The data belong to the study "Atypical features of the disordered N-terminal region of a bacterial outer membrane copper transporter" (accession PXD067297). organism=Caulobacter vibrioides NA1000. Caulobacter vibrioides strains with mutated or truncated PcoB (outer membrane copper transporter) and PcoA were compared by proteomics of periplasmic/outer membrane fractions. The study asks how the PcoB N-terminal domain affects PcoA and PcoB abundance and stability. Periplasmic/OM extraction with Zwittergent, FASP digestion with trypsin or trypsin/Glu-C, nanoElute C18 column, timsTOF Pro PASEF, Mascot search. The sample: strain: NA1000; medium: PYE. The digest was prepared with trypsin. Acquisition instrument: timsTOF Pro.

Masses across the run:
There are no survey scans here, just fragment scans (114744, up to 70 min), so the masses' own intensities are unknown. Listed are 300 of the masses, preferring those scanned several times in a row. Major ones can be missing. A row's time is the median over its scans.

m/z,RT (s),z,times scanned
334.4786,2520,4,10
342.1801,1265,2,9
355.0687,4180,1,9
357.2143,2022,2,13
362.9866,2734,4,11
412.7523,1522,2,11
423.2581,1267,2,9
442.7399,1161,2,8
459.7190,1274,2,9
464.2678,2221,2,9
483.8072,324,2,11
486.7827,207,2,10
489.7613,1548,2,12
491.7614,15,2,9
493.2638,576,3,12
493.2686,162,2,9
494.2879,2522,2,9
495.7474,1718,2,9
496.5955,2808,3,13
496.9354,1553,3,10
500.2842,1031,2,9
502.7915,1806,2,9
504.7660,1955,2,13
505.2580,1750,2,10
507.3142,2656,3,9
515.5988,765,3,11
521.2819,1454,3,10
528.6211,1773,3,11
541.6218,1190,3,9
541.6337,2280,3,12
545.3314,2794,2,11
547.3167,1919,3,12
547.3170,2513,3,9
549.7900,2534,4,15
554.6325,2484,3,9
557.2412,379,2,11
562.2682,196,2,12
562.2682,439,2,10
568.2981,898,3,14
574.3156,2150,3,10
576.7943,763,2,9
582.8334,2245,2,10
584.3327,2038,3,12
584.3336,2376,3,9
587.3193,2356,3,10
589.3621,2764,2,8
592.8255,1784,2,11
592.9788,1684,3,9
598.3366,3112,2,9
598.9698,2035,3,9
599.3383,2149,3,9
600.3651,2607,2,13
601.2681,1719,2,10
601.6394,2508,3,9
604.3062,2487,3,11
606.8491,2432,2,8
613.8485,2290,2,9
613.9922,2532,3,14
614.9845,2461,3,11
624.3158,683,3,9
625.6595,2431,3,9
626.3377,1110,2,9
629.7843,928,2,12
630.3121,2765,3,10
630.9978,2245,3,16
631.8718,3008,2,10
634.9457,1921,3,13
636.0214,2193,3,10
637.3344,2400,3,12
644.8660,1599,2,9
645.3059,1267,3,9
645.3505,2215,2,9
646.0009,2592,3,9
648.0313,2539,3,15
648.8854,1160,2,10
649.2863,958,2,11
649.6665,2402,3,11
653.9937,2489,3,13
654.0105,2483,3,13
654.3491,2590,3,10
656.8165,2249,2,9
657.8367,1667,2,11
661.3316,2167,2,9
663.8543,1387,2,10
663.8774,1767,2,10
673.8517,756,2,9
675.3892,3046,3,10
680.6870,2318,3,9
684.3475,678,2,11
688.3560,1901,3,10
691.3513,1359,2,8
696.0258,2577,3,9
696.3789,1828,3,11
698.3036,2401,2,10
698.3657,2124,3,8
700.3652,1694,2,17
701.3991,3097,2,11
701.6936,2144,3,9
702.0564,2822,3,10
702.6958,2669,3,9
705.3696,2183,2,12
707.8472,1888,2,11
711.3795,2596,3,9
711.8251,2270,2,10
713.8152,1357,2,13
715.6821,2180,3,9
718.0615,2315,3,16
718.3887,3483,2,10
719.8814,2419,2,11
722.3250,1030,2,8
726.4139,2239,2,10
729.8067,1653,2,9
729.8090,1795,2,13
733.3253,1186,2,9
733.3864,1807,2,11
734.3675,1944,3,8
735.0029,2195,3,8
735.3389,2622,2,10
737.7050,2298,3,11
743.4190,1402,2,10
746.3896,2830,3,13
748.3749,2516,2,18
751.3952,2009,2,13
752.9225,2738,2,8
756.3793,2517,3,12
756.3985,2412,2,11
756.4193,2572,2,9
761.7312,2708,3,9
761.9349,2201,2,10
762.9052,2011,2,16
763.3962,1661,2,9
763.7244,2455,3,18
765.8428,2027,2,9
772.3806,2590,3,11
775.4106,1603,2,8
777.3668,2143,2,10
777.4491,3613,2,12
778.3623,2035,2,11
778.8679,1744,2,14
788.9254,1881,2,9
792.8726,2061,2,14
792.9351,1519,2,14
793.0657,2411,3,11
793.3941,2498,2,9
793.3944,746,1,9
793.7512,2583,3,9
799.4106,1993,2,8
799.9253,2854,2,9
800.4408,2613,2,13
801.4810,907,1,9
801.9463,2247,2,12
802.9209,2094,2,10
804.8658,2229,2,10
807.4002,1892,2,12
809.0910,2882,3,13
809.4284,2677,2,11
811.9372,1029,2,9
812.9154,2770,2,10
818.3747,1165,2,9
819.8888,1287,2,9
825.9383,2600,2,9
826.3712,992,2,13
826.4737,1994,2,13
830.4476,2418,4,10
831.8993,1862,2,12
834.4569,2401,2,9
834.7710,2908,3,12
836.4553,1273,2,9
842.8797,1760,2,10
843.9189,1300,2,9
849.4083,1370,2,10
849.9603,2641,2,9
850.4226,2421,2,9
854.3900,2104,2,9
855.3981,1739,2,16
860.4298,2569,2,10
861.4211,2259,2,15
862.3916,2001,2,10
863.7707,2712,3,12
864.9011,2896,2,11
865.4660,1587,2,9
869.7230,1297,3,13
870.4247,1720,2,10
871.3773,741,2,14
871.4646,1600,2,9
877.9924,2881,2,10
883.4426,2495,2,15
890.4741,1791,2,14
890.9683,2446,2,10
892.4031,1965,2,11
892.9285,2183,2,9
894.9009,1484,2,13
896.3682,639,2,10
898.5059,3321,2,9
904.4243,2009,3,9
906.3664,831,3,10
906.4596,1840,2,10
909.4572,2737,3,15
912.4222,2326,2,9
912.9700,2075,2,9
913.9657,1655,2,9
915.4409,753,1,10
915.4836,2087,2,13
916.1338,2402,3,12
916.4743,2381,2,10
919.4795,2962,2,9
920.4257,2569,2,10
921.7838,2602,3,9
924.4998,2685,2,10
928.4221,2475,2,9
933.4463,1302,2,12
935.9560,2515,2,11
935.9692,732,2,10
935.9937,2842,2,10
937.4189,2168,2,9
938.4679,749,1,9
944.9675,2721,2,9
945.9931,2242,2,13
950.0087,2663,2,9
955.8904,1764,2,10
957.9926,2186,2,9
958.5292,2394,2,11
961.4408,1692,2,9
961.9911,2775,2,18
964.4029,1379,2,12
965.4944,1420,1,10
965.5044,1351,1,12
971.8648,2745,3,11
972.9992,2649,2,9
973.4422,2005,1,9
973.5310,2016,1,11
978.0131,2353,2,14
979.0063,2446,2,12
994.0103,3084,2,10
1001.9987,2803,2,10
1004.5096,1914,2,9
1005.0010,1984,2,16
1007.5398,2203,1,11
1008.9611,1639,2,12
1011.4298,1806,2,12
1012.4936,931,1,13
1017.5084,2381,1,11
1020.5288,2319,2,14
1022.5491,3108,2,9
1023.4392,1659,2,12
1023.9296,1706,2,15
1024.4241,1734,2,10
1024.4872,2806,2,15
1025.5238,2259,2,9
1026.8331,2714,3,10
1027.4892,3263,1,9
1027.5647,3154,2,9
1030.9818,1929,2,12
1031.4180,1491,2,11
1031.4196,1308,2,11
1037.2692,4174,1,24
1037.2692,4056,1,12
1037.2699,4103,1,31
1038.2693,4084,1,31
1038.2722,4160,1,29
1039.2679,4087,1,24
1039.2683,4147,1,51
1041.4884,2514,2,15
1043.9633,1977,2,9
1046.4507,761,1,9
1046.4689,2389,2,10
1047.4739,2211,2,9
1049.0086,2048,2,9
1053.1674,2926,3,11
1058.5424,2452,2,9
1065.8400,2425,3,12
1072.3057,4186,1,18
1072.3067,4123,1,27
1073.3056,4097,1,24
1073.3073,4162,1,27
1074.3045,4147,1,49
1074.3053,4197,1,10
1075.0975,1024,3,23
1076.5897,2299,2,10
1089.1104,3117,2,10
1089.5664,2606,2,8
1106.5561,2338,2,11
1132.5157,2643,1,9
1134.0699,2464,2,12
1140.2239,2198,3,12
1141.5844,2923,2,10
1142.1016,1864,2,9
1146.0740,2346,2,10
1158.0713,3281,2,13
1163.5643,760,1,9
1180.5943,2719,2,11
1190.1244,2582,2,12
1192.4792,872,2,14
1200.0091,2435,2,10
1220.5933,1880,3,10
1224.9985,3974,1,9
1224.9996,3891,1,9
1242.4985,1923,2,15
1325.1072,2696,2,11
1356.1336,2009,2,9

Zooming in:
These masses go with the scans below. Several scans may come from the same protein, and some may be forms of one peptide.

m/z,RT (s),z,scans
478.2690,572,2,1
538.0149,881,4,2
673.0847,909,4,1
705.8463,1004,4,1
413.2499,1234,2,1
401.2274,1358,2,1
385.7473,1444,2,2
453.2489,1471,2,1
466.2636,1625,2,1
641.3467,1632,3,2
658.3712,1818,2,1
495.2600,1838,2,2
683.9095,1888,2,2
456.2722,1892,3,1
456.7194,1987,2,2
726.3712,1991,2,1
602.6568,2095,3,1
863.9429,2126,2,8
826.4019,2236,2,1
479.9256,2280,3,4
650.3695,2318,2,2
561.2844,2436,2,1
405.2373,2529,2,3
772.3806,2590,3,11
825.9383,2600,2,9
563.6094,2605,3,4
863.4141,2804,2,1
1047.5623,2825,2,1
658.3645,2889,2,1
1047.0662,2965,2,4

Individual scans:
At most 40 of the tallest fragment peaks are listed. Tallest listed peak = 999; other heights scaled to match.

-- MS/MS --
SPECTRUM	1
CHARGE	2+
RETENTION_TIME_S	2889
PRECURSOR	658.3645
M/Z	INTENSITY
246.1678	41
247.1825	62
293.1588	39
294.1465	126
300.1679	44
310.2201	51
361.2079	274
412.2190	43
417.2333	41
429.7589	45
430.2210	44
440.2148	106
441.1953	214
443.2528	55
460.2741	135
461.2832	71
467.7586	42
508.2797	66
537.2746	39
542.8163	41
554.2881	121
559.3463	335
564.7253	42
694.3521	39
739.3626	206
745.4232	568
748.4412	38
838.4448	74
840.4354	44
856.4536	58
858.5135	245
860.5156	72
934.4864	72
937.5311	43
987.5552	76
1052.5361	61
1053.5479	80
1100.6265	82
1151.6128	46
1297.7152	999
Labelled peaks:
- 745.4232: y6
- 559.3463: y5
- 361.2079: y3
- 858.5135: y7
- 441.1953: b4-NH3
- 739.3626: b6-H2O
- 460.2741: y4
- 554.2881: b5-NH3
- 440.2148: b4-H2O
- 1100.6265: y9
- 1053.5479: b9-H2O iso1
- 987.5552: y8
- 838.4448: b7-H2O
- 1052.5361: b9-H2O
- 856.4536: b7
- 443.2528: y4-NH3
- 1151.6128: b10-H2O
- 429.7589: y7^2
- 300.1679: int(LW)
- 937.5311: b8-H2O
Leading candidate: QSLELWVVDVK
Match probability: 99%
From: Aminoacyl peptidase (CCNA_02753, A0A0H3C9W9)

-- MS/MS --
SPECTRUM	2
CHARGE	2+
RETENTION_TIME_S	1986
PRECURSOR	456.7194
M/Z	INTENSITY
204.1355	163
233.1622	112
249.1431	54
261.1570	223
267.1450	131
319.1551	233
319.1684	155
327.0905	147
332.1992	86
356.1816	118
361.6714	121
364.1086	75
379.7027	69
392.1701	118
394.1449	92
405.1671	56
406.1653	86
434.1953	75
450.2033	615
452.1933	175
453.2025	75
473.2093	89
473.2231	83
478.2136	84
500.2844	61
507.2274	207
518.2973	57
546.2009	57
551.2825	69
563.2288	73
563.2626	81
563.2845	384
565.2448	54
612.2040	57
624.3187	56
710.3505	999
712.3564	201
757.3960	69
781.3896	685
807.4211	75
Labelled peaks:
- 710.3505: y6
- 781.3896: y7
- 450.2033: y4
- 563.2845: y5
- 319.1551: y3
- 261.1570: int(FI)
- 507.2274: int(FIMD)
- 204.1355: y2
- 233.1622: int(FI-CO)
Leading candidate: MAFIMDGK
Match probability: 99%
From: Aminoacyl peptidase (CCNA_02753, A0A0H3C9W9)

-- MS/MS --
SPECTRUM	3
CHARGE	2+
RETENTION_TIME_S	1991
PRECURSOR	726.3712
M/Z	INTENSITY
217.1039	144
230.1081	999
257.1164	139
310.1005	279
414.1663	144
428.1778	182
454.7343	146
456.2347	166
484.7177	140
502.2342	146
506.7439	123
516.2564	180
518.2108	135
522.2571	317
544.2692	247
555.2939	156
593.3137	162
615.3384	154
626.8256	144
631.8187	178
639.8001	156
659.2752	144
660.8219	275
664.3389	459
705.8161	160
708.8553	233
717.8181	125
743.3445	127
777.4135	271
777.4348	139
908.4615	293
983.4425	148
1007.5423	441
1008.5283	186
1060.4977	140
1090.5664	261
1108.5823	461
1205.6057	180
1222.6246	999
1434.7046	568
Labelled peaks:
- 1222.6246: b12
- 1108.5823: b11
- 664.3389: b7
- 1007.5423: b10
- 522.2571: b5
- 908.4615: b9
- 660.8219: y13-H2O^2
- 1090.5664: b11-H2O
- 544.2692: y5
- 428.1778: y4-NH3
- 1205.6057: b12-NH3
- 593.3137: b6
- 454.7343: b9^2
- 777.4348: b8
Leading candidate: LGDHVAAIMVTNPN
Match probability: 99%
From: Probable glycine dehydrogenase (decarboxylating) subunit 2 (gcvPB, Q9A354)

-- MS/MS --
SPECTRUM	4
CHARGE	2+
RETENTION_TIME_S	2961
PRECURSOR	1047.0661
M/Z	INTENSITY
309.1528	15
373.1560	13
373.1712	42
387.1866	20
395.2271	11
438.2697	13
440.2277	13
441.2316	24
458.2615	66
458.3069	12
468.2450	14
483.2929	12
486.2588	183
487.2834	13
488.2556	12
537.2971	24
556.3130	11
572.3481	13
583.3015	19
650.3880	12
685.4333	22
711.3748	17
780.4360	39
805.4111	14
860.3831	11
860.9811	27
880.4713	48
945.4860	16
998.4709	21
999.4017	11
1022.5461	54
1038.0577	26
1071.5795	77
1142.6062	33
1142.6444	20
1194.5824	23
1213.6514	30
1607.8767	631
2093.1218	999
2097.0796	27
Labelled peaks:
- 2093.1218: precursor
- 1607.8767: y16
- 486.2588: b5
- 1071.5795: y10
- 458.2615: a5
- 1022.5461: b11
- 880.4713: b9
- 373.1712: b4
- 1142.6062: y11
- 1213.6514: y12
- 860.9811: y17^2
- 1038.0577: precursor-H2O^2
- 685.4333: y6
- 583.3015: b6
- 468.2450: b5-H2O
- 572.3481: y5
- 458.3069: y4
- 395.2271: int(PPVT)
Leading candidate: TGVDLPPVTAAPSSDLNGLLR
Match probability: 90%
From: Probable glycine dehydrogenase (decarboxylating) subunit 2 (gcvPB, Q9A354)

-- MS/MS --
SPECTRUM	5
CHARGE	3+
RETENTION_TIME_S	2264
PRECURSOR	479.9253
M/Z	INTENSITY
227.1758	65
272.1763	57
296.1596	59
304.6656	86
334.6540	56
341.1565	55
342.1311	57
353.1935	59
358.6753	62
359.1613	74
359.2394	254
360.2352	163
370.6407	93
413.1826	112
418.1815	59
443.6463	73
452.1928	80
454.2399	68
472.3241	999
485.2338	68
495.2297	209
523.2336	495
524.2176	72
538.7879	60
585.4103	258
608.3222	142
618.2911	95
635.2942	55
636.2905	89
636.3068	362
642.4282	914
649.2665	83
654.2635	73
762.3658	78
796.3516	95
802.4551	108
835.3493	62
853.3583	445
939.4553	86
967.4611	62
Labelled peaks:
- 472.3241: y4
- 642.4282: y6
- 523.2336: b6
- 853.3583: b9
- 636.3068: b7
- 585.4103: y5
- 359.2394: y3
- 495.2297: a6
- 802.4551: y7
- 618.2911: b7-H2O
- 796.3516: b8
- 227.1758: int(LL)
- 835.3493: b9-H2O
- 418.1815: b9-H2O^2
Leading candidate: AGAHGELC[+57.0215]GLLAIR
Match probability: 90%
From: Probable glycine dehydrogenase (decarboxylating) subunit 2 (gcvPB, Q9A354)

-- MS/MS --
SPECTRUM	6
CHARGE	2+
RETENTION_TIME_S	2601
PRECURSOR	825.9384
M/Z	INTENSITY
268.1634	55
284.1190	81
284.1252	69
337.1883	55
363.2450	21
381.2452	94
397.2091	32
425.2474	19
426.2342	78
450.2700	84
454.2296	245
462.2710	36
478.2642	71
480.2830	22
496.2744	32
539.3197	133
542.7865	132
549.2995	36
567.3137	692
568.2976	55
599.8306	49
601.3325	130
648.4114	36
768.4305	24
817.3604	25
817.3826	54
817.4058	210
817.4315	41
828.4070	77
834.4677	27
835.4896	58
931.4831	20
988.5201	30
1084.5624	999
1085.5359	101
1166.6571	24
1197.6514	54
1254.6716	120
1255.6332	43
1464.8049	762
Labelled peaks:
- 1084.5624: y10
- 1464.8049: y14
- 567.3137: b6
- 454.2296: b5
- 817.4058: y7
- 539.3197: a6
- 542.7865: y10^2
- 601.3325: y5
- 1254.6716: y12
- 426.2342: a5
- 284.1252: b3
- 1197.6514: y11
- 817.4315: precursor-NH3^2
- 549.2995: b6-H2O
- 397.2091: b4
- 834.4677: b9
- 768.4305: y15^2
Leading candidate: DAPIGLPGLSEPETVR
Match probability: 99%
From: Probable glycine dehydrogenase (decarboxylating) subunit 2 (gcvPB, Q9A354)

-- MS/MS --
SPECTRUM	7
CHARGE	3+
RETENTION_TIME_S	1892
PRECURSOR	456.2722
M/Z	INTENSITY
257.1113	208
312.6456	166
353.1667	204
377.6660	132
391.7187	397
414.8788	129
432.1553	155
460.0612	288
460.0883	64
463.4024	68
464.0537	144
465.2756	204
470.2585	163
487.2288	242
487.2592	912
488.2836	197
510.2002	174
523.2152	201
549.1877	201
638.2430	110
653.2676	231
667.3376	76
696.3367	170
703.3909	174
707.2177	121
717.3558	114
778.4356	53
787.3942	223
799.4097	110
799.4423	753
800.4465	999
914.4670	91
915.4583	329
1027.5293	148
Labelled peaks:
- 487.2592: y5
- 799.4423: y8
- 391.7187: y8-NH3^2
- 914.4670: y9
Leading candidate: LILIDPSKPGTGR
Match probability: 90%
From: Aminoacyl peptidase (CCNA_02753, A0A0H3C9W9)

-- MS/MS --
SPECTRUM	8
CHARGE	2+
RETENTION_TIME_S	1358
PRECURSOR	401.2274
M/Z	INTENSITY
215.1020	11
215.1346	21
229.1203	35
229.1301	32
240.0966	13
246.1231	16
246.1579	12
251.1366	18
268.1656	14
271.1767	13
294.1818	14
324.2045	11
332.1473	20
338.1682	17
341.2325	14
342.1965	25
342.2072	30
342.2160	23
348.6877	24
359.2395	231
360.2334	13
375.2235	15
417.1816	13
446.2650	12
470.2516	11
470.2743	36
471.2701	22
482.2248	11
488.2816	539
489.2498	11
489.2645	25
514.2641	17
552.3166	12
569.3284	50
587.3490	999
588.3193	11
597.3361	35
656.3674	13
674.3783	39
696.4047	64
Labelled peaks:
- 587.3490: y5
- 488.2816: y4
- 359.2395: y3
- 470.2743: y4-H2O
- 229.1301: y2-NH3
- 342.2160: y3-NH3
- 294.1818: y5^2
- 246.1579: y2
- 215.1020: b2
Leading candidate: DVVEIAR
Match probability: 99%
From: Probable glycine dehydrogenase (decarboxylating) subunit 2 (gcvPB, Q9A354)

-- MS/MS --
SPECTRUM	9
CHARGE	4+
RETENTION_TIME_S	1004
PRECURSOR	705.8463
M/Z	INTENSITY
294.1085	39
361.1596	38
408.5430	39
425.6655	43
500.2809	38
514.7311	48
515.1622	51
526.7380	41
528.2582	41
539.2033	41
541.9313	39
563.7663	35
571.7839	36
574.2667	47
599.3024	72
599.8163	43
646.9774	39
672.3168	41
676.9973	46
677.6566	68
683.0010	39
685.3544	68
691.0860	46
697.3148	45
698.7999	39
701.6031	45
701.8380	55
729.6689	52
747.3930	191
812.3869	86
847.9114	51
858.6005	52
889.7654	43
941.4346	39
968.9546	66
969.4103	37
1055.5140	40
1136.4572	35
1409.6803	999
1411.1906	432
Labelled peaks:
- 747.3930: y7
- 812.3869: b15^2
- 599.3024: y12^2
- 968.9546: b19^2
- 847.9114: b16^2
- 528.2582: y10^2
- 672.3168: b6
- 1055.5140: y10
- 541.9313: b15^3
- 500.2809: y5-NH3
Leading candidate: MNNVGRPTRPEAANDAANGHETLTGAR
Match probability: 60%
From: Probable glycine dehydrogenase (decarboxylating) subunit 2 (gcvPB, Q9A354), if the peptide is right

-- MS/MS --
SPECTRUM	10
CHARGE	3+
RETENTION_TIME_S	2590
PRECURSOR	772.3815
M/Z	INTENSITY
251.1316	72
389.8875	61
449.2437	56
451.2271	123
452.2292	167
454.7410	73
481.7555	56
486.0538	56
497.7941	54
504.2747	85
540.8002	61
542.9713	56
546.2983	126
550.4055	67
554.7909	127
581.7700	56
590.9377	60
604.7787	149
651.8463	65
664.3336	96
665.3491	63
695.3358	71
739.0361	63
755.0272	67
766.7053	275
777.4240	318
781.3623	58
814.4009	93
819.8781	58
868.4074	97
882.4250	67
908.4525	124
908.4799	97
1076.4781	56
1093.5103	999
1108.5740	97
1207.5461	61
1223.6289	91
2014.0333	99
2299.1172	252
Relative to scan 3, this peptide measures about 863.39 Da heavier. The peaks in common include scan 3's b7, b8, b9, b9^2 and b11.
Labelled peaks:
- 1093.5103: y9
- 777.4240: b8
- 766.7053: precursor-NH3^3
- 554.7909: b11^2
- 546.2983: y4-H2O
- 908.4525: b9
- 451.2271: y3
- 1108.5740: b11
- 664.3336: b7
- 504.2747: b10^2
- 454.7410: b9^2
- 695.3358: y12-H2O^2
- 882.4250: y7
- 1207.5461: y10
- 781.3623: y6
- 1076.4781: y9-NH3
Leading candidate: LGDHVAAIMVTNPNTC[+57.0215]GLFER
Match probability: 90%
From: Probable glycine dehydrogenase (decarboxylating) subunit 2 (gcvPB, Q9A354)

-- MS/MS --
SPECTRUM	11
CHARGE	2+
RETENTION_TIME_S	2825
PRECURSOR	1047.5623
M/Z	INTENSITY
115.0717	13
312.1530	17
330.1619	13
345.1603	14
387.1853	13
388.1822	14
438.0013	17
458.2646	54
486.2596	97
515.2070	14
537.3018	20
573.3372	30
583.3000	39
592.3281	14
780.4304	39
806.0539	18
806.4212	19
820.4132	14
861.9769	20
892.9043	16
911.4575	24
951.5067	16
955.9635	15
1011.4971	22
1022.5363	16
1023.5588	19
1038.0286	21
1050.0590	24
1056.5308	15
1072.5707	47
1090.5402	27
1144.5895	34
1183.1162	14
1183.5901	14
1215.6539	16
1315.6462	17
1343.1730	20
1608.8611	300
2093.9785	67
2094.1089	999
Labelled peaks:
- 2094.1089: precursor
- 1608.8611: y16
- 486.2596: b5
- 458.2646: a5
- 1072.5707: y10
- 583.3000: b6
- 573.3372: y5
- 537.3018: int(PPVTAA)
- 1022.5363: b11
- 951.5067: b10
Leading candidate: TGVDLPPVTAAPSSDLN[+0.9840]GLLR
Match probability: 40%
From: Probable glycine dehydrogenase (decarboxylating) subunit 2 (gcvPB, Q9A354), if the peptide is right

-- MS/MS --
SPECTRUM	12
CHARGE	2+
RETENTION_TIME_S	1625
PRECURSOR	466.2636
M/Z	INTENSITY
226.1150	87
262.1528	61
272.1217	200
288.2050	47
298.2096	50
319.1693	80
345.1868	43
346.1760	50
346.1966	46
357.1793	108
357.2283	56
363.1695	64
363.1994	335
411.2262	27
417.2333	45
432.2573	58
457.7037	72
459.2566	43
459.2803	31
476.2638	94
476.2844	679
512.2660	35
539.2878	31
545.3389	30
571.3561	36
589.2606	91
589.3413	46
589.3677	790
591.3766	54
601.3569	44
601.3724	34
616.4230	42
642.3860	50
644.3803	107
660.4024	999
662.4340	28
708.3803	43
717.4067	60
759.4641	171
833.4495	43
Labelled peaks:
- 660.4024: y6
- 589.3677: y5
- 476.2844: y4
- 363.1994: y3
- 272.1217: b3
- 759.4641: y7
- 262.1528: y2
- 346.1760: y3-NH3
- 642.3860: y6-H2O
- 345.1868: y3-H2O
- 459.2566: y4-NH3
- 571.3561: y5-H2O
Leading candidate: GDVALLTSR
Match probability: 99%
From: Aminoacyl peptidase (CCNA_02753, A0A0H3C9W9)

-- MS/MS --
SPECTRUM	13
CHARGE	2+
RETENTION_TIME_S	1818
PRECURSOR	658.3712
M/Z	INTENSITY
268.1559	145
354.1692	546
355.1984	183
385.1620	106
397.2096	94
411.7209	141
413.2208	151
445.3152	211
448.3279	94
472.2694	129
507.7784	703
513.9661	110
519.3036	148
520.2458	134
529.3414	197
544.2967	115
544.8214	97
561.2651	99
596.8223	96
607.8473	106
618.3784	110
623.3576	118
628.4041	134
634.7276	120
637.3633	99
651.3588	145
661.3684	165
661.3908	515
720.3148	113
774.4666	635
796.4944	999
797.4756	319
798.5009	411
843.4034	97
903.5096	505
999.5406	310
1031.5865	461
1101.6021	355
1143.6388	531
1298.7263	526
Labelled peaks:
- 796.4944: y8
- 1101.6021: y11
- 529.3414: y5
- 355.1984: b4-H2O
- 520.2458: b5
- 628.4041: y6
- 472.2694: y9^2
- 607.8473: y12^2
Leading candidate: TLTGM[+15.9949]PAVALTPK
Match probability: 99%
From: Probable glycine dehydrogenase (decarboxylating) subunit 2 (gcvPB, Q9A354)

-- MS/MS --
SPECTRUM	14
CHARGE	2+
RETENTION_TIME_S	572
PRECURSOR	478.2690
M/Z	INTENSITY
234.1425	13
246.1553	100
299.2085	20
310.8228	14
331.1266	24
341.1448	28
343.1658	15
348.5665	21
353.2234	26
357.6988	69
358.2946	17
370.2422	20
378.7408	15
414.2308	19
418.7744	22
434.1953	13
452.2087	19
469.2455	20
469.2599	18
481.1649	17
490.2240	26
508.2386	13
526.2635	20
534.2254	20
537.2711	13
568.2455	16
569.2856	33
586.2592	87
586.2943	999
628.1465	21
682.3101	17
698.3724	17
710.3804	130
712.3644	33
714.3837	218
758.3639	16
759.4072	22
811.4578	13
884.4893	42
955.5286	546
Labelled peaks:
- 586.2943: y5
- 955.5286: precursor
- 714.3837: y6
- 710.3804: b7
- 246.1553: y2
- 357.6988: y6^2
- 884.4893: y8
- 341.1448: int(PQD)
- 353.2234: b4-NH3
- 299.2085: int(GIK)
- 370.2422: b4
- 469.2599: precursor-H2O^2
- 343.1658: y3-H2O
Leading candidate: AGIKPQDAR
Match probability: 99%
From: MAPEG family protein (CCNA_03010, A0A0H3CC08)

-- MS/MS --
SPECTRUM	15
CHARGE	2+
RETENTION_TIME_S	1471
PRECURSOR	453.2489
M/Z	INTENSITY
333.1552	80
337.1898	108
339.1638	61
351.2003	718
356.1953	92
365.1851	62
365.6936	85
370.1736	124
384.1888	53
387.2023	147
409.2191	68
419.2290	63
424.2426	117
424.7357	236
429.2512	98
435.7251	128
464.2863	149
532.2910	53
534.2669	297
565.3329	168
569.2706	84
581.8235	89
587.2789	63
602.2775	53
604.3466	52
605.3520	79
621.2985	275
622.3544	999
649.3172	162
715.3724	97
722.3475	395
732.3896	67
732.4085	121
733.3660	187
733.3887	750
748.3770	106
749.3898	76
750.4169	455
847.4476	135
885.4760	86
Labelled peaks: -
Leading candidate: unidentified
Some peaks fit a peptide that may have been co-isolated: GPQGTLFGK, 2+, precursor 452.75. Ions: y3 351.2003, y4 464.2863, y5 565.3329, y6 622.3544, y7 750.4169

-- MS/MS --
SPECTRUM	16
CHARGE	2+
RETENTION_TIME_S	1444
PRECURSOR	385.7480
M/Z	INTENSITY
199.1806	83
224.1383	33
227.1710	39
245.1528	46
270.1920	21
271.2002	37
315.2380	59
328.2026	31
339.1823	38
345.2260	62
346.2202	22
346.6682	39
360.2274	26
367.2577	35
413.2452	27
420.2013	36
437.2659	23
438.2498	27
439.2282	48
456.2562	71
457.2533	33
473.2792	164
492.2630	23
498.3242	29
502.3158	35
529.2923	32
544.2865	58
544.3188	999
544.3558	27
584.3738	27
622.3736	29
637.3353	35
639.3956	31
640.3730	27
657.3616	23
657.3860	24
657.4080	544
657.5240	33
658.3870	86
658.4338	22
Labelled peaks:
- 544.3188: y5
- 657.4080: y6
- 473.2792: y4
- 199.1806: a2
- 456.2562: y4-NH3
- 345.2260: y3
- 227.1710: b2
- 328.2026: y3-NH3
- 640.3730: y6-NH3
Leading candidate: ILAQLGR
Match probability: 95%
From: Aminoacyl peptidase (CCNA_02753, A0A0H3C9W9)

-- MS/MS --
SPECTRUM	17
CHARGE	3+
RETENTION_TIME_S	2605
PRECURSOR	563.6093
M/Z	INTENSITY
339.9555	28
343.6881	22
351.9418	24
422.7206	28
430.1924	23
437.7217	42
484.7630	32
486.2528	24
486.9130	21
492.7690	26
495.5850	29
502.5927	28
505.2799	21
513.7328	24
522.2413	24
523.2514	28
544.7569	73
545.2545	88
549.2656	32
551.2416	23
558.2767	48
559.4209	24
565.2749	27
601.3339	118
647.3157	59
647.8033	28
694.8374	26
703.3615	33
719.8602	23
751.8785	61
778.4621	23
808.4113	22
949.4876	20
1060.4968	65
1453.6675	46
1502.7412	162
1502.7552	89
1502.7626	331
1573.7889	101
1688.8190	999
Labelled peaks: -
Leading candidate: no confident match

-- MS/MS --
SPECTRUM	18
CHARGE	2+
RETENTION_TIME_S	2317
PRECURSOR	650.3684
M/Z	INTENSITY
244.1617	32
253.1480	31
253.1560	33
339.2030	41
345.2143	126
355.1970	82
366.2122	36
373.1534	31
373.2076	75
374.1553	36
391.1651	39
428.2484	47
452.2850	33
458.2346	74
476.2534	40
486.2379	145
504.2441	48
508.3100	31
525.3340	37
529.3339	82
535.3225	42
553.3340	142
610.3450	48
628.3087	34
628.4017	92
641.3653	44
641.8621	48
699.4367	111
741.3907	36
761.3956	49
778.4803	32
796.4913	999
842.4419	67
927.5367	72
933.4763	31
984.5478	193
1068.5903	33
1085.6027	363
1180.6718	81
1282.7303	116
Relative to scan 13, the neutral mass is about 16.01 Da lighter. Shared peaks include that scan's y5, y6 and y8. Moved by the same mass: scan 13's b5 to 504.2441, y11 to 1085.6027.
Labelled peaks:
- 796.4913: y8
- 1085.6027: y11
- 984.5478: y10
- 486.2379: b5-H2O
- 553.3340: int(PAVALT)
- 345.2143: y3
- 699.4367: y7
- 628.4017: y6
- 355.1970: b4-H2O
- 529.3339: y5
- 1180.6718: y12-H2O
- 373.2076: b4
- 927.5367: y9
- 842.4419: b9
- 641.8621: precursor-NH3^2
- 504.2441: b5
- 641.3653: precursor-H2O^2
- 339.2030: int(PAVA)
- 476.2534: a5
- 452.2850: int(PAVAL)
- 1068.5903: y11-NH3
- 778.4803: y8-H2O
- 244.1617: y2
Leading candidate: TLTGMPAVALTPK
Match probability: 99%
From: Probable glycine dehydrogenase (decarboxylating) subunit 2 (gcvPB, Q9A354)

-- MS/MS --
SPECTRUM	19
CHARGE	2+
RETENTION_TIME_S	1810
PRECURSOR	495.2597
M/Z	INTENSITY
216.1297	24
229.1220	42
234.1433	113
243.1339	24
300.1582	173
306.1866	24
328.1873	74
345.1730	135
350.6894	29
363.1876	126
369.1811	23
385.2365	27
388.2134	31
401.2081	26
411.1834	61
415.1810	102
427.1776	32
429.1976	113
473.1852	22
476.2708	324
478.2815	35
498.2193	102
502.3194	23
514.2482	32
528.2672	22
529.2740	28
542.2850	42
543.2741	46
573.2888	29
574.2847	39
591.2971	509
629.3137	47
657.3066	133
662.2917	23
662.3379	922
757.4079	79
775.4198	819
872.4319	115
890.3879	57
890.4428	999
Labelled peaks:
- 890.4428: y8
- 662.3379: y6
- 775.4198: y7
- 591.2971: y5
- 476.2708: y4
- 345.1730: y3-H2O
- 363.1876: y3
- 872.4319: y8-H2O
- 429.1976: int(ADLE)
- 234.1433: y2
- 415.1810: int(DLAD)
- 757.4079: y7-H2O
- 328.1873: b3
- 514.2482: b5
- 388.2134: y7^2
- 573.2888: y5-H2O
- 243.1339: int(LE)
Leading candidate: VDLADLESK
Match probability: 99%
From: Probable glycine dehydrogenase (decarboxylating) subunit 2 (gcvPB, Q9A354)

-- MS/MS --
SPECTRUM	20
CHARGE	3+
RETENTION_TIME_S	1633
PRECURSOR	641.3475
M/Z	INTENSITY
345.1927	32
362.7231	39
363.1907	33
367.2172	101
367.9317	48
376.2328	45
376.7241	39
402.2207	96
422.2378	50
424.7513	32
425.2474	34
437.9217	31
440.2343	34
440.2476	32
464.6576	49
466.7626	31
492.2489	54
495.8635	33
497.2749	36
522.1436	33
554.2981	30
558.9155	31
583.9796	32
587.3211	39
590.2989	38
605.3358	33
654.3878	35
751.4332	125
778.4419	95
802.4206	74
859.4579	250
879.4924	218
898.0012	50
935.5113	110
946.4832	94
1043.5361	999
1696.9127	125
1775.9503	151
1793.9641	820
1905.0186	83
Labelled peaks:
- 1043.5361: y10
- 1793.9641: y17
- 859.4579: y8
- 879.4924: b9
- 1775.9503: b18
- 1696.9127: y16
- 778.4419: b8
- 946.4832: y9
- 802.4206: y7
- 422.2378: b5
- 363.1907: y3
- 440.2476: b9^2
Leading candidate: GAPPVKDLTPSGPTIQESK
Match probability: 99%
From: Aminoacyl peptidase (CCNA_02753, A0A0H3C9W9)

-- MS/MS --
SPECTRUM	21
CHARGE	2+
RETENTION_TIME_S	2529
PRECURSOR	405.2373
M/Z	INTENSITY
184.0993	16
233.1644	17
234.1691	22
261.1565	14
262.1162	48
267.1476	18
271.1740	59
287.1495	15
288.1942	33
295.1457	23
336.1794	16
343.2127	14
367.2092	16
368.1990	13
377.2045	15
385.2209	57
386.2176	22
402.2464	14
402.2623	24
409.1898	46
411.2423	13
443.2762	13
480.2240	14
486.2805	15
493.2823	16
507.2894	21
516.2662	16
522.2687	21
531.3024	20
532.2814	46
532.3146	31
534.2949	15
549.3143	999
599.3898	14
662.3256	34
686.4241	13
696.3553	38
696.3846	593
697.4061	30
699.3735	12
Labelled peaks:
- 549.3143: y5
- 696.3846: y6
- 385.2209: y4-NH3
- 532.2814: y5-NH3
- 295.1457: int(FF)
- 507.2894: b4
- 267.1476: int(FF-CO)
- 233.1644: a2
- 402.2464: y4
- 261.1565: b2
Leading candidate: LFFVAGR
Match probability: 98%
From: Uncharacterized protein (CC_2086, Q9A6K7)

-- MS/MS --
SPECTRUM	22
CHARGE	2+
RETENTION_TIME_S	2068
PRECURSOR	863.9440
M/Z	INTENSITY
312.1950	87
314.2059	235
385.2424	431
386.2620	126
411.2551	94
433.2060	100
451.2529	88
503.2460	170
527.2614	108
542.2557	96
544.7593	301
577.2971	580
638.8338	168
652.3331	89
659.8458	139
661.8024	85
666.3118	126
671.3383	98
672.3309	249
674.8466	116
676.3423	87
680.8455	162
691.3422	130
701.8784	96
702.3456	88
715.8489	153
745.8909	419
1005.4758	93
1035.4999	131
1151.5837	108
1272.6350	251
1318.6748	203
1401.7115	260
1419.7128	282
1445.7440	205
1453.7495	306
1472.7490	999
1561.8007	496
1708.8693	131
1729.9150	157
Labelled peaks:
- 1472.7490: b16-H2O
- 577.2971: y6
- 1561.8007: b17
- 385.2424: b4
- 745.8909: b16^2
- 1419.7128: b15
- 1401.7115: b15-H2O
- 314.2059: b3
- 1318.6748: b14
- 659.8458: b14^2
- 691.3422: y7
Leading candidate: TVLAPTSAHGTNPATAAF
Match probability: 90%
From: Probable glycine dehydrogenase (decarboxylating) subunit 2 (gcvPB, Q9A354)

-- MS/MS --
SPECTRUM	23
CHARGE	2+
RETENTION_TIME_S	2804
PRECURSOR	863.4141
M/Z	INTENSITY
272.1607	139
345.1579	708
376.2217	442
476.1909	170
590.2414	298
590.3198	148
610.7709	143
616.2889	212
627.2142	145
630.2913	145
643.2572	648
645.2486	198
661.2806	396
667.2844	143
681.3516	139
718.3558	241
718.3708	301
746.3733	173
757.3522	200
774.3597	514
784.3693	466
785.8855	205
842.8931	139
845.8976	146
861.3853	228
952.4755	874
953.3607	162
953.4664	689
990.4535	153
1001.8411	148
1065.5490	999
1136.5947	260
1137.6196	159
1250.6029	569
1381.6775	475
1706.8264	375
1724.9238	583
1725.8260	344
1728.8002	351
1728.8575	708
Labelled peaks:
- 1065.5490: y10
- 952.4755: y9
- 345.1579: b3
- 643.2572: b6-H2O
- 774.3597: b7
- 1381.6775: y13
- 784.3693: y14^2
- 376.2217: y4
- 661.2806: b6
- 1725.8260: precursor
- 718.3708: y7
- 590.2414: b5
- 1136.5947: y11
- 861.3853: b8
- 476.1909: b4
- 990.4535: b9-H2O
- 590.3198: y6
- 272.1607: int(ALS)
Leading candidate: SAWMNALSFQDVATGK
Match probability: 99%
From: Aminoacyl peptidase (CCNA_02753, A0A0H3C9W9)

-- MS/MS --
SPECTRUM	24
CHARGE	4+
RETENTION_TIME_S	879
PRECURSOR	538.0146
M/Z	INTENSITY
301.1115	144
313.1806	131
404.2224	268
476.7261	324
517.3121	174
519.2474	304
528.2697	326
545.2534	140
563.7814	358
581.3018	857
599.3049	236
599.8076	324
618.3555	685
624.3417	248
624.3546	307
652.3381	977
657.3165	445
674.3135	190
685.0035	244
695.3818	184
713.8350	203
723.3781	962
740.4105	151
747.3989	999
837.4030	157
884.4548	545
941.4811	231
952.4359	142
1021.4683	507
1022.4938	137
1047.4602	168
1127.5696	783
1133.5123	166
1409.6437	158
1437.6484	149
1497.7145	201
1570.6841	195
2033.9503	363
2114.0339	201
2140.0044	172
Labelled peaks:
- 747.3989: y7
- 652.3381: b6
- 723.3781: b7
- 581.3018: b5
- 618.3555: y6
- 884.4548: y8
- 2033.9503: y20-H2O
- 563.7814: y11^2
- 528.2697: y10^2
- 599.8076: y12^2 iso1
- 476.7261: b9^2
- 404.2224: y4
- 624.3417: a6
- 599.3049: y12^2
- 941.4811: y9
- 713.8350: y14^2
- 1497.7145: y15
- 695.3818: a7
- 517.3121: y5
- 1409.6437: y14-NH3
- 301.1115: int(AND)
- 952.4359: b9
Leading candidate: PTRPEAANDAANGHETLTGAR
Match probability: 99%
From: Probable glycine dehydrogenase (decarboxylating) subunit 2 (gcvPB, Q9A354)

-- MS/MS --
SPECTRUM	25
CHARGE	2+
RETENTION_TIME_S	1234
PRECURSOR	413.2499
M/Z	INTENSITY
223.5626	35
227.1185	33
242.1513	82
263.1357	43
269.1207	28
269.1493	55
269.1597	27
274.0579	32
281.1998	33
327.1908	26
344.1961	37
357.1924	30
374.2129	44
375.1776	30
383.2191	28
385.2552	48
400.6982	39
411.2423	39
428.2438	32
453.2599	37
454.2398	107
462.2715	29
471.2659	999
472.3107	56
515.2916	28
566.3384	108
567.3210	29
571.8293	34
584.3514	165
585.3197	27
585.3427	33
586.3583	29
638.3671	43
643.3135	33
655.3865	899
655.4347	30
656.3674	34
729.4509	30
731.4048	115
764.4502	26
Labelled peaks:
- 471.2659: y5
- 655.3865: y7
- 584.3514: y6
- 454.2398: y5-NH3
- 242.1513: b3
- 374.2129: y4
- 638.3671: y7-NH3
- 567.3210: y6-NH3
Leading candidate: AVALPAGAR
Match probability: 99%
From: Aminoacyl peptidase (CCNA_02753, A0A0H3C9W9)

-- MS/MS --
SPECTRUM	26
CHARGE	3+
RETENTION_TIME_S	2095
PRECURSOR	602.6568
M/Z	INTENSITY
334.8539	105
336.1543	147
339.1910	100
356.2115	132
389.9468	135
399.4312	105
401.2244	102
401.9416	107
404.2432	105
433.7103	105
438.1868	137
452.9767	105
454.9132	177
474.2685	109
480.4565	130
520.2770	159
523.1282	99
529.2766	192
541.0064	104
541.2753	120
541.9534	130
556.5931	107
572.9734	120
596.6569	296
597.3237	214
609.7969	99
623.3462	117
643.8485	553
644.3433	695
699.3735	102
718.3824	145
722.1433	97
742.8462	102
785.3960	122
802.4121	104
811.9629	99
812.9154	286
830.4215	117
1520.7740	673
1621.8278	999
Labelled peaks:
- 1621.8278: y15
- 1520.7740: y14
- 643.8485: y12^2
- 596.6569: precursor-H2O^3
- 520.2770: b5
- 336.1543: int(TSF)
- 830.4215: b16^2
- 404.2432: y4
- 802.4121: y15-H2O^2
Leading candidate: ALTSFPDRAPQFAGVTK
Match probability: 90%
From: Aminoacyl peptidase (CCNA_02753, A0A0H3C9W9)

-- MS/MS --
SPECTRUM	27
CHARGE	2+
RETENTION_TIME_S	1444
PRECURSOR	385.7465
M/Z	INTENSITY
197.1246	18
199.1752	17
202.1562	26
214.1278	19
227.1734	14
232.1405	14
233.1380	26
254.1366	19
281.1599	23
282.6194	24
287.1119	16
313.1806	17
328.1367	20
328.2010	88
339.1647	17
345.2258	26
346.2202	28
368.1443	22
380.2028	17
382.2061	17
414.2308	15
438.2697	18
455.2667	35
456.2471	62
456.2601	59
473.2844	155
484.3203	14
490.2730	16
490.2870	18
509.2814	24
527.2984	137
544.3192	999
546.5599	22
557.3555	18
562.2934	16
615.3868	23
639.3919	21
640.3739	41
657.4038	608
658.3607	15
Same precursor as scan 16 and at about the same time. Shared peaks include that scan's b2, y3, y4, y5 and y6.
Labelled peaks:
- 544.3192: y5
- 657.4038: y6
- 473.2844: y4
- 527.2984: y5-NH3
- 328.2010: y3-NH3
- 456.2601: y4-NH3
- 640.3739: y6-NH3
- 345.2258: y3
- 214.1278: y2-H2O
- 227.1734: b2
- 232.1405: y2
Leading candidate: ILAQLGR
Match probability: 99%
From: Aminoacyl peptidase (CCNA_02753, A0A0H3C9W9)

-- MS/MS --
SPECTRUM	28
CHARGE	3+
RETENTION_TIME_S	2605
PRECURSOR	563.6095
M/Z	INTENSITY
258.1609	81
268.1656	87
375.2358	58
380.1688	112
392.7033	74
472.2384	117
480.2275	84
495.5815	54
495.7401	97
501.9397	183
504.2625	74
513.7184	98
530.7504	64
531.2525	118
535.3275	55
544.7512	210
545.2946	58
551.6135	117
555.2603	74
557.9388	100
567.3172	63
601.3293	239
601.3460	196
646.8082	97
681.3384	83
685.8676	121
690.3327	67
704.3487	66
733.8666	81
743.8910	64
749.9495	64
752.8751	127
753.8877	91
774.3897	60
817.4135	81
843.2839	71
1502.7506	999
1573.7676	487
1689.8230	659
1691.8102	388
Labelled peaks:
- 1502.7506: y14
- 1573.7676: y15
- 601.3293: y5
- 557.9388: precursor-NH3^3
- 646.8082: y12^2
- 268.1656: int(PIG)
- 567.3172: b6
- 375.2358: y3
Leading candidate: DAPIGLPGLSEPETVR and a calcium ion in place of two protons (+37.947 Da), position not fixed by the fragments
Match probability: 40%
From: Probable glycine dehydrogenase (decarboxylating) subunit 2 (gcvPB, Q9A354), if the peptide is right

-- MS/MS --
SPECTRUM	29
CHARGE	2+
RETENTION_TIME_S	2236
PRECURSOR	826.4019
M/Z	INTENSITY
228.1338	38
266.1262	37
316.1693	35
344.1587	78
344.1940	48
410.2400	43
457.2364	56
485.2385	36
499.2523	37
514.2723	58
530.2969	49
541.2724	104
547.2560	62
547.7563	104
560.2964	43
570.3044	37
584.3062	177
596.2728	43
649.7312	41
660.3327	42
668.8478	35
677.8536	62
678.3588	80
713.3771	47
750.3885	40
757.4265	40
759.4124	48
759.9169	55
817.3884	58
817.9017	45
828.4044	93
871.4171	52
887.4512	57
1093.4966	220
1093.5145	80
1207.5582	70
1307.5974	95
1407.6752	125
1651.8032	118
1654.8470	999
Labelled peaks:
- 1407.6752: y12
- 1651.8032: precursor
- 541.2724: b5-H2O
- 1093.5145: y9
- 1207.5582: y10
- 547.2560: y9^2
- 817.3884: precursor-H2O^2
- 871.4171: b8
- 344.1940: b3
- 817.9017: precursor-NH3^2
Leading candidate: IMVTNPNTC[+57.0215]GLFER
Match probability: 75%
From: Probable glycine dehydrogenase (decarboxylating) subunit 2 (gcvPB, Q9A354), if the peptide is right

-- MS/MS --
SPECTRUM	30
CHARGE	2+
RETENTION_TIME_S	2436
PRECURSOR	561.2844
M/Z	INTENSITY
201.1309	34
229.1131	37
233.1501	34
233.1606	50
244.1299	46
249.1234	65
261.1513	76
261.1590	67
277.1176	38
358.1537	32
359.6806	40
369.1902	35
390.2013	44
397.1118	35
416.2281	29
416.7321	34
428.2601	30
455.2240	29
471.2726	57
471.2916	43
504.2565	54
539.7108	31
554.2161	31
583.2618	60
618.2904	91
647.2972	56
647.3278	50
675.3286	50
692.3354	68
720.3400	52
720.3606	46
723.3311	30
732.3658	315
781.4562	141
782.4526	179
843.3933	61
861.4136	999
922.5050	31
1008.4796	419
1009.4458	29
Labelled peaks:
- 861.4136: b7
- 1008.4796: y8
- 732.3658: y6
- 261.1590: b2
- 249.1234: int(FE-CO)
- 843.3933: b7-H2O
- 504.2565: y4
- 233.1606: a2
- 675.3286: b6
- 244.1299: y2-NH3
- 390.2013: b3
- 277.1176: int(FE)
Leading candidate: IFELDGWNK
Match probability: 99%
From: Probable glycine dehydrogenase (decarboxylating) subunit 2 (gcvPB, Q9A354)

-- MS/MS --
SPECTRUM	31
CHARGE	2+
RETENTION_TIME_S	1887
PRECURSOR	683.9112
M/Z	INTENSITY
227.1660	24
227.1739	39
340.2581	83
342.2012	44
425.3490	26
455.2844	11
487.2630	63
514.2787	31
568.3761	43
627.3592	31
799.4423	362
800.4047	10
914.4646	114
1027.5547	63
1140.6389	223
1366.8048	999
The same neutral mass as scan 7, in a different charge state and at about the same time. Shared peaks include scan 7's y5, y8 and y9.
Labelled peaks:
- 1366.8048: precursor
- 799.4423: y8
- 1140.6389: y11
- 914.4646: y9
- 340.2581: b3
- 1027.5547: y10
- 487.2630: y5
- 342.2012: int(LID)
- 568.3761: b5
- 227.1739: b2
- 627.3592: y12^2
- 514.2787: y10^2
- 455.2844: int(ILID)
Leading candidate: LILIDPSKPGTGR
Match probability: 90%
From: Aminoacyl peptidase (CCNA_02753, A0A0H3C9W9)

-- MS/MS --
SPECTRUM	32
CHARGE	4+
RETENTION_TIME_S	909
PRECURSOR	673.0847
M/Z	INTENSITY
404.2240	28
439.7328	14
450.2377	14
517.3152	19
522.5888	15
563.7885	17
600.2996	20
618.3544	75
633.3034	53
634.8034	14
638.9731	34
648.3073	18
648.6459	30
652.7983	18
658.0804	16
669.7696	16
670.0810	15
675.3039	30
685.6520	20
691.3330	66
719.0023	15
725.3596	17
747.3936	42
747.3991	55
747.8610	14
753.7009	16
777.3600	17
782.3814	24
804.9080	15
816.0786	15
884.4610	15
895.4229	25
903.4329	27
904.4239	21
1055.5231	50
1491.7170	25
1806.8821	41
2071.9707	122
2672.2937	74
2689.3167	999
Compared with scan 24, this peptide measures about 540.28 Da heavier. The peaks in common include that scan's y4, y5, y6, y7, y8 and y11^2.
Labelled peaks:
- 2689.3167: precursor
- 2071.9707: b20
- 618.3544: y6
- 691.3330: b20^3
- 747.3991: y7
- 1055.5231: y10
- 648.6459: b19^3 iso1
- 404.2240: y4
- 903.4329: b18^2
- 782.3814: b15^2
- 517.3152: y5
- 648.3073: b19^3
- 563.7885: y11^2
- 884.4610: y8
- 439.7328: b8-NH3^2
Leading candidate: NNVGRPTRPEAANDAANGHETLTGAR
Match probability: 90%
From: Probable glycine dehydrogenase (decarboxylating) subunit 2 (gcvPB, Q9A354)

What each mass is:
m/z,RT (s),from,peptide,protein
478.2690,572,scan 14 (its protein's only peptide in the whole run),AGIKPQDAR,MAPEG family protein (A0A0H3CC08) (rests on one peptide)
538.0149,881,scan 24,PTRPEAANDAANGHETLTGAR,gcvPB
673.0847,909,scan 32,NNVGRPTRPEAANDAANGHETLTGAR,gcvPB
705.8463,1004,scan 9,MNNVGRPTRPEAANDAANGHETLTGAR (uncertain),"gcvPB, if the peptide is right"
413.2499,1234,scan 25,AVALPAGAR,Aminoacyl peptidase (A0A0H3C9W9)
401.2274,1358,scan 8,DVVEIAR,gcvPB
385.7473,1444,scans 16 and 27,ILAQLGR,Aminoacyl peptidase (A0A0H3C9W9)
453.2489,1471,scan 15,unassigned,-
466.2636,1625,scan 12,GDVALLTSR,Aminoacyl peptidase (A0A0H3C9W9)
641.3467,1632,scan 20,GAPPVKDLTPSGPTIQESK,Aminoacyl peptidase (A0A0H3C9W9)
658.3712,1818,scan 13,TLTGM[+15.9949]PAVALTPK,gcvPB
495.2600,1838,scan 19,VDLADLESK,gcvPB
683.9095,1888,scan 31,LILIDPSKPGTGR,Aminoacyl peptidase (A0A0H3C9W9)
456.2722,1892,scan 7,LILIDPSKPGTGR,Aminoacyl peptidase (A0A0H3C9W9)
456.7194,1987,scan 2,MAFIMDGK,Aminoacyl peptidase (A0A0H3C9W9)
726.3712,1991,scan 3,LGDHVAAIMVTNPN,gcvPB
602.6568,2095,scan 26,ALTSFPDRAPQFAGVTK,Aminoacyl peptidase (A0A0H3C9W9)
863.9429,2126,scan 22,TVLAPTSAHGTNPATAAF,gcvPB
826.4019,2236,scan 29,IMVTNPNTC[+57.0215]GLFER (uncertain),"gcvPB, if the peptide is right"
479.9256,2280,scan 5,AGAHGELC[+57.0215]GLLAIR,gcvPB
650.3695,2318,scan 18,TLTGMPAVALTPK,gcvPB
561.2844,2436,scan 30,IFELDGWNK,gcvPB
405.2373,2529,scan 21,LFFVAGR,Uncharacterized protein (Q9A6K7)
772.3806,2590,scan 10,LGDHVAAIMVTNPNTC[+57.0215]GLFER,gcvPB
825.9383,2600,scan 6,DAPIGLPGLSEPETVR,gcvPB
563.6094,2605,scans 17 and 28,"DAPIGLPGLSEPETVR, carrying a calcium ion in place of two protons (+37.947 Da) at an undetermined site (only a guess)","gcvPB, if the peptide is right"
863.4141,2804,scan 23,SAWMNALSFQDVATGK,Aminoacyl peptidase (A0A0H3C9W9)
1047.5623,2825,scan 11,TGVDLPPVTAAPSSDLN[+0.9840]GLLR (only a guess),"gcvPB, if the peptide is right"
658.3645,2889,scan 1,QSLELWVVDVK,Aminoacyl peptidase (A0A0H3C9W9)
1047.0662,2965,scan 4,TGVDLPPVTAAPSSDLNGLLR,gcvPB

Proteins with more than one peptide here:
- Scans 1, 2, 7, 12, 16, 20, 23, 25, 26, 27 and 31: 9 peptides of Aminoacyl peptidase (CCNA_02753, A0A0H3C9W9). These scans cover residues 60-66, 99-114, 117-125, 138-156, 195-213, 392-400, 409-421 and 536-552 of its 819 residues.
- Scans 3, 4, 5, 6, 8, 10, 13, 18, 19, 22, 24, 30 and 32: 12 peptides of Probable glycine dehydrogenase (decarboxylating) subunit 2 (gcvPB, Q9A354). These scans cover residues 2-27, 36-81, 149-175, 188-205 and 221-257 of its 524 residues. Scans 9, 11, 28 and 29 may belong here too.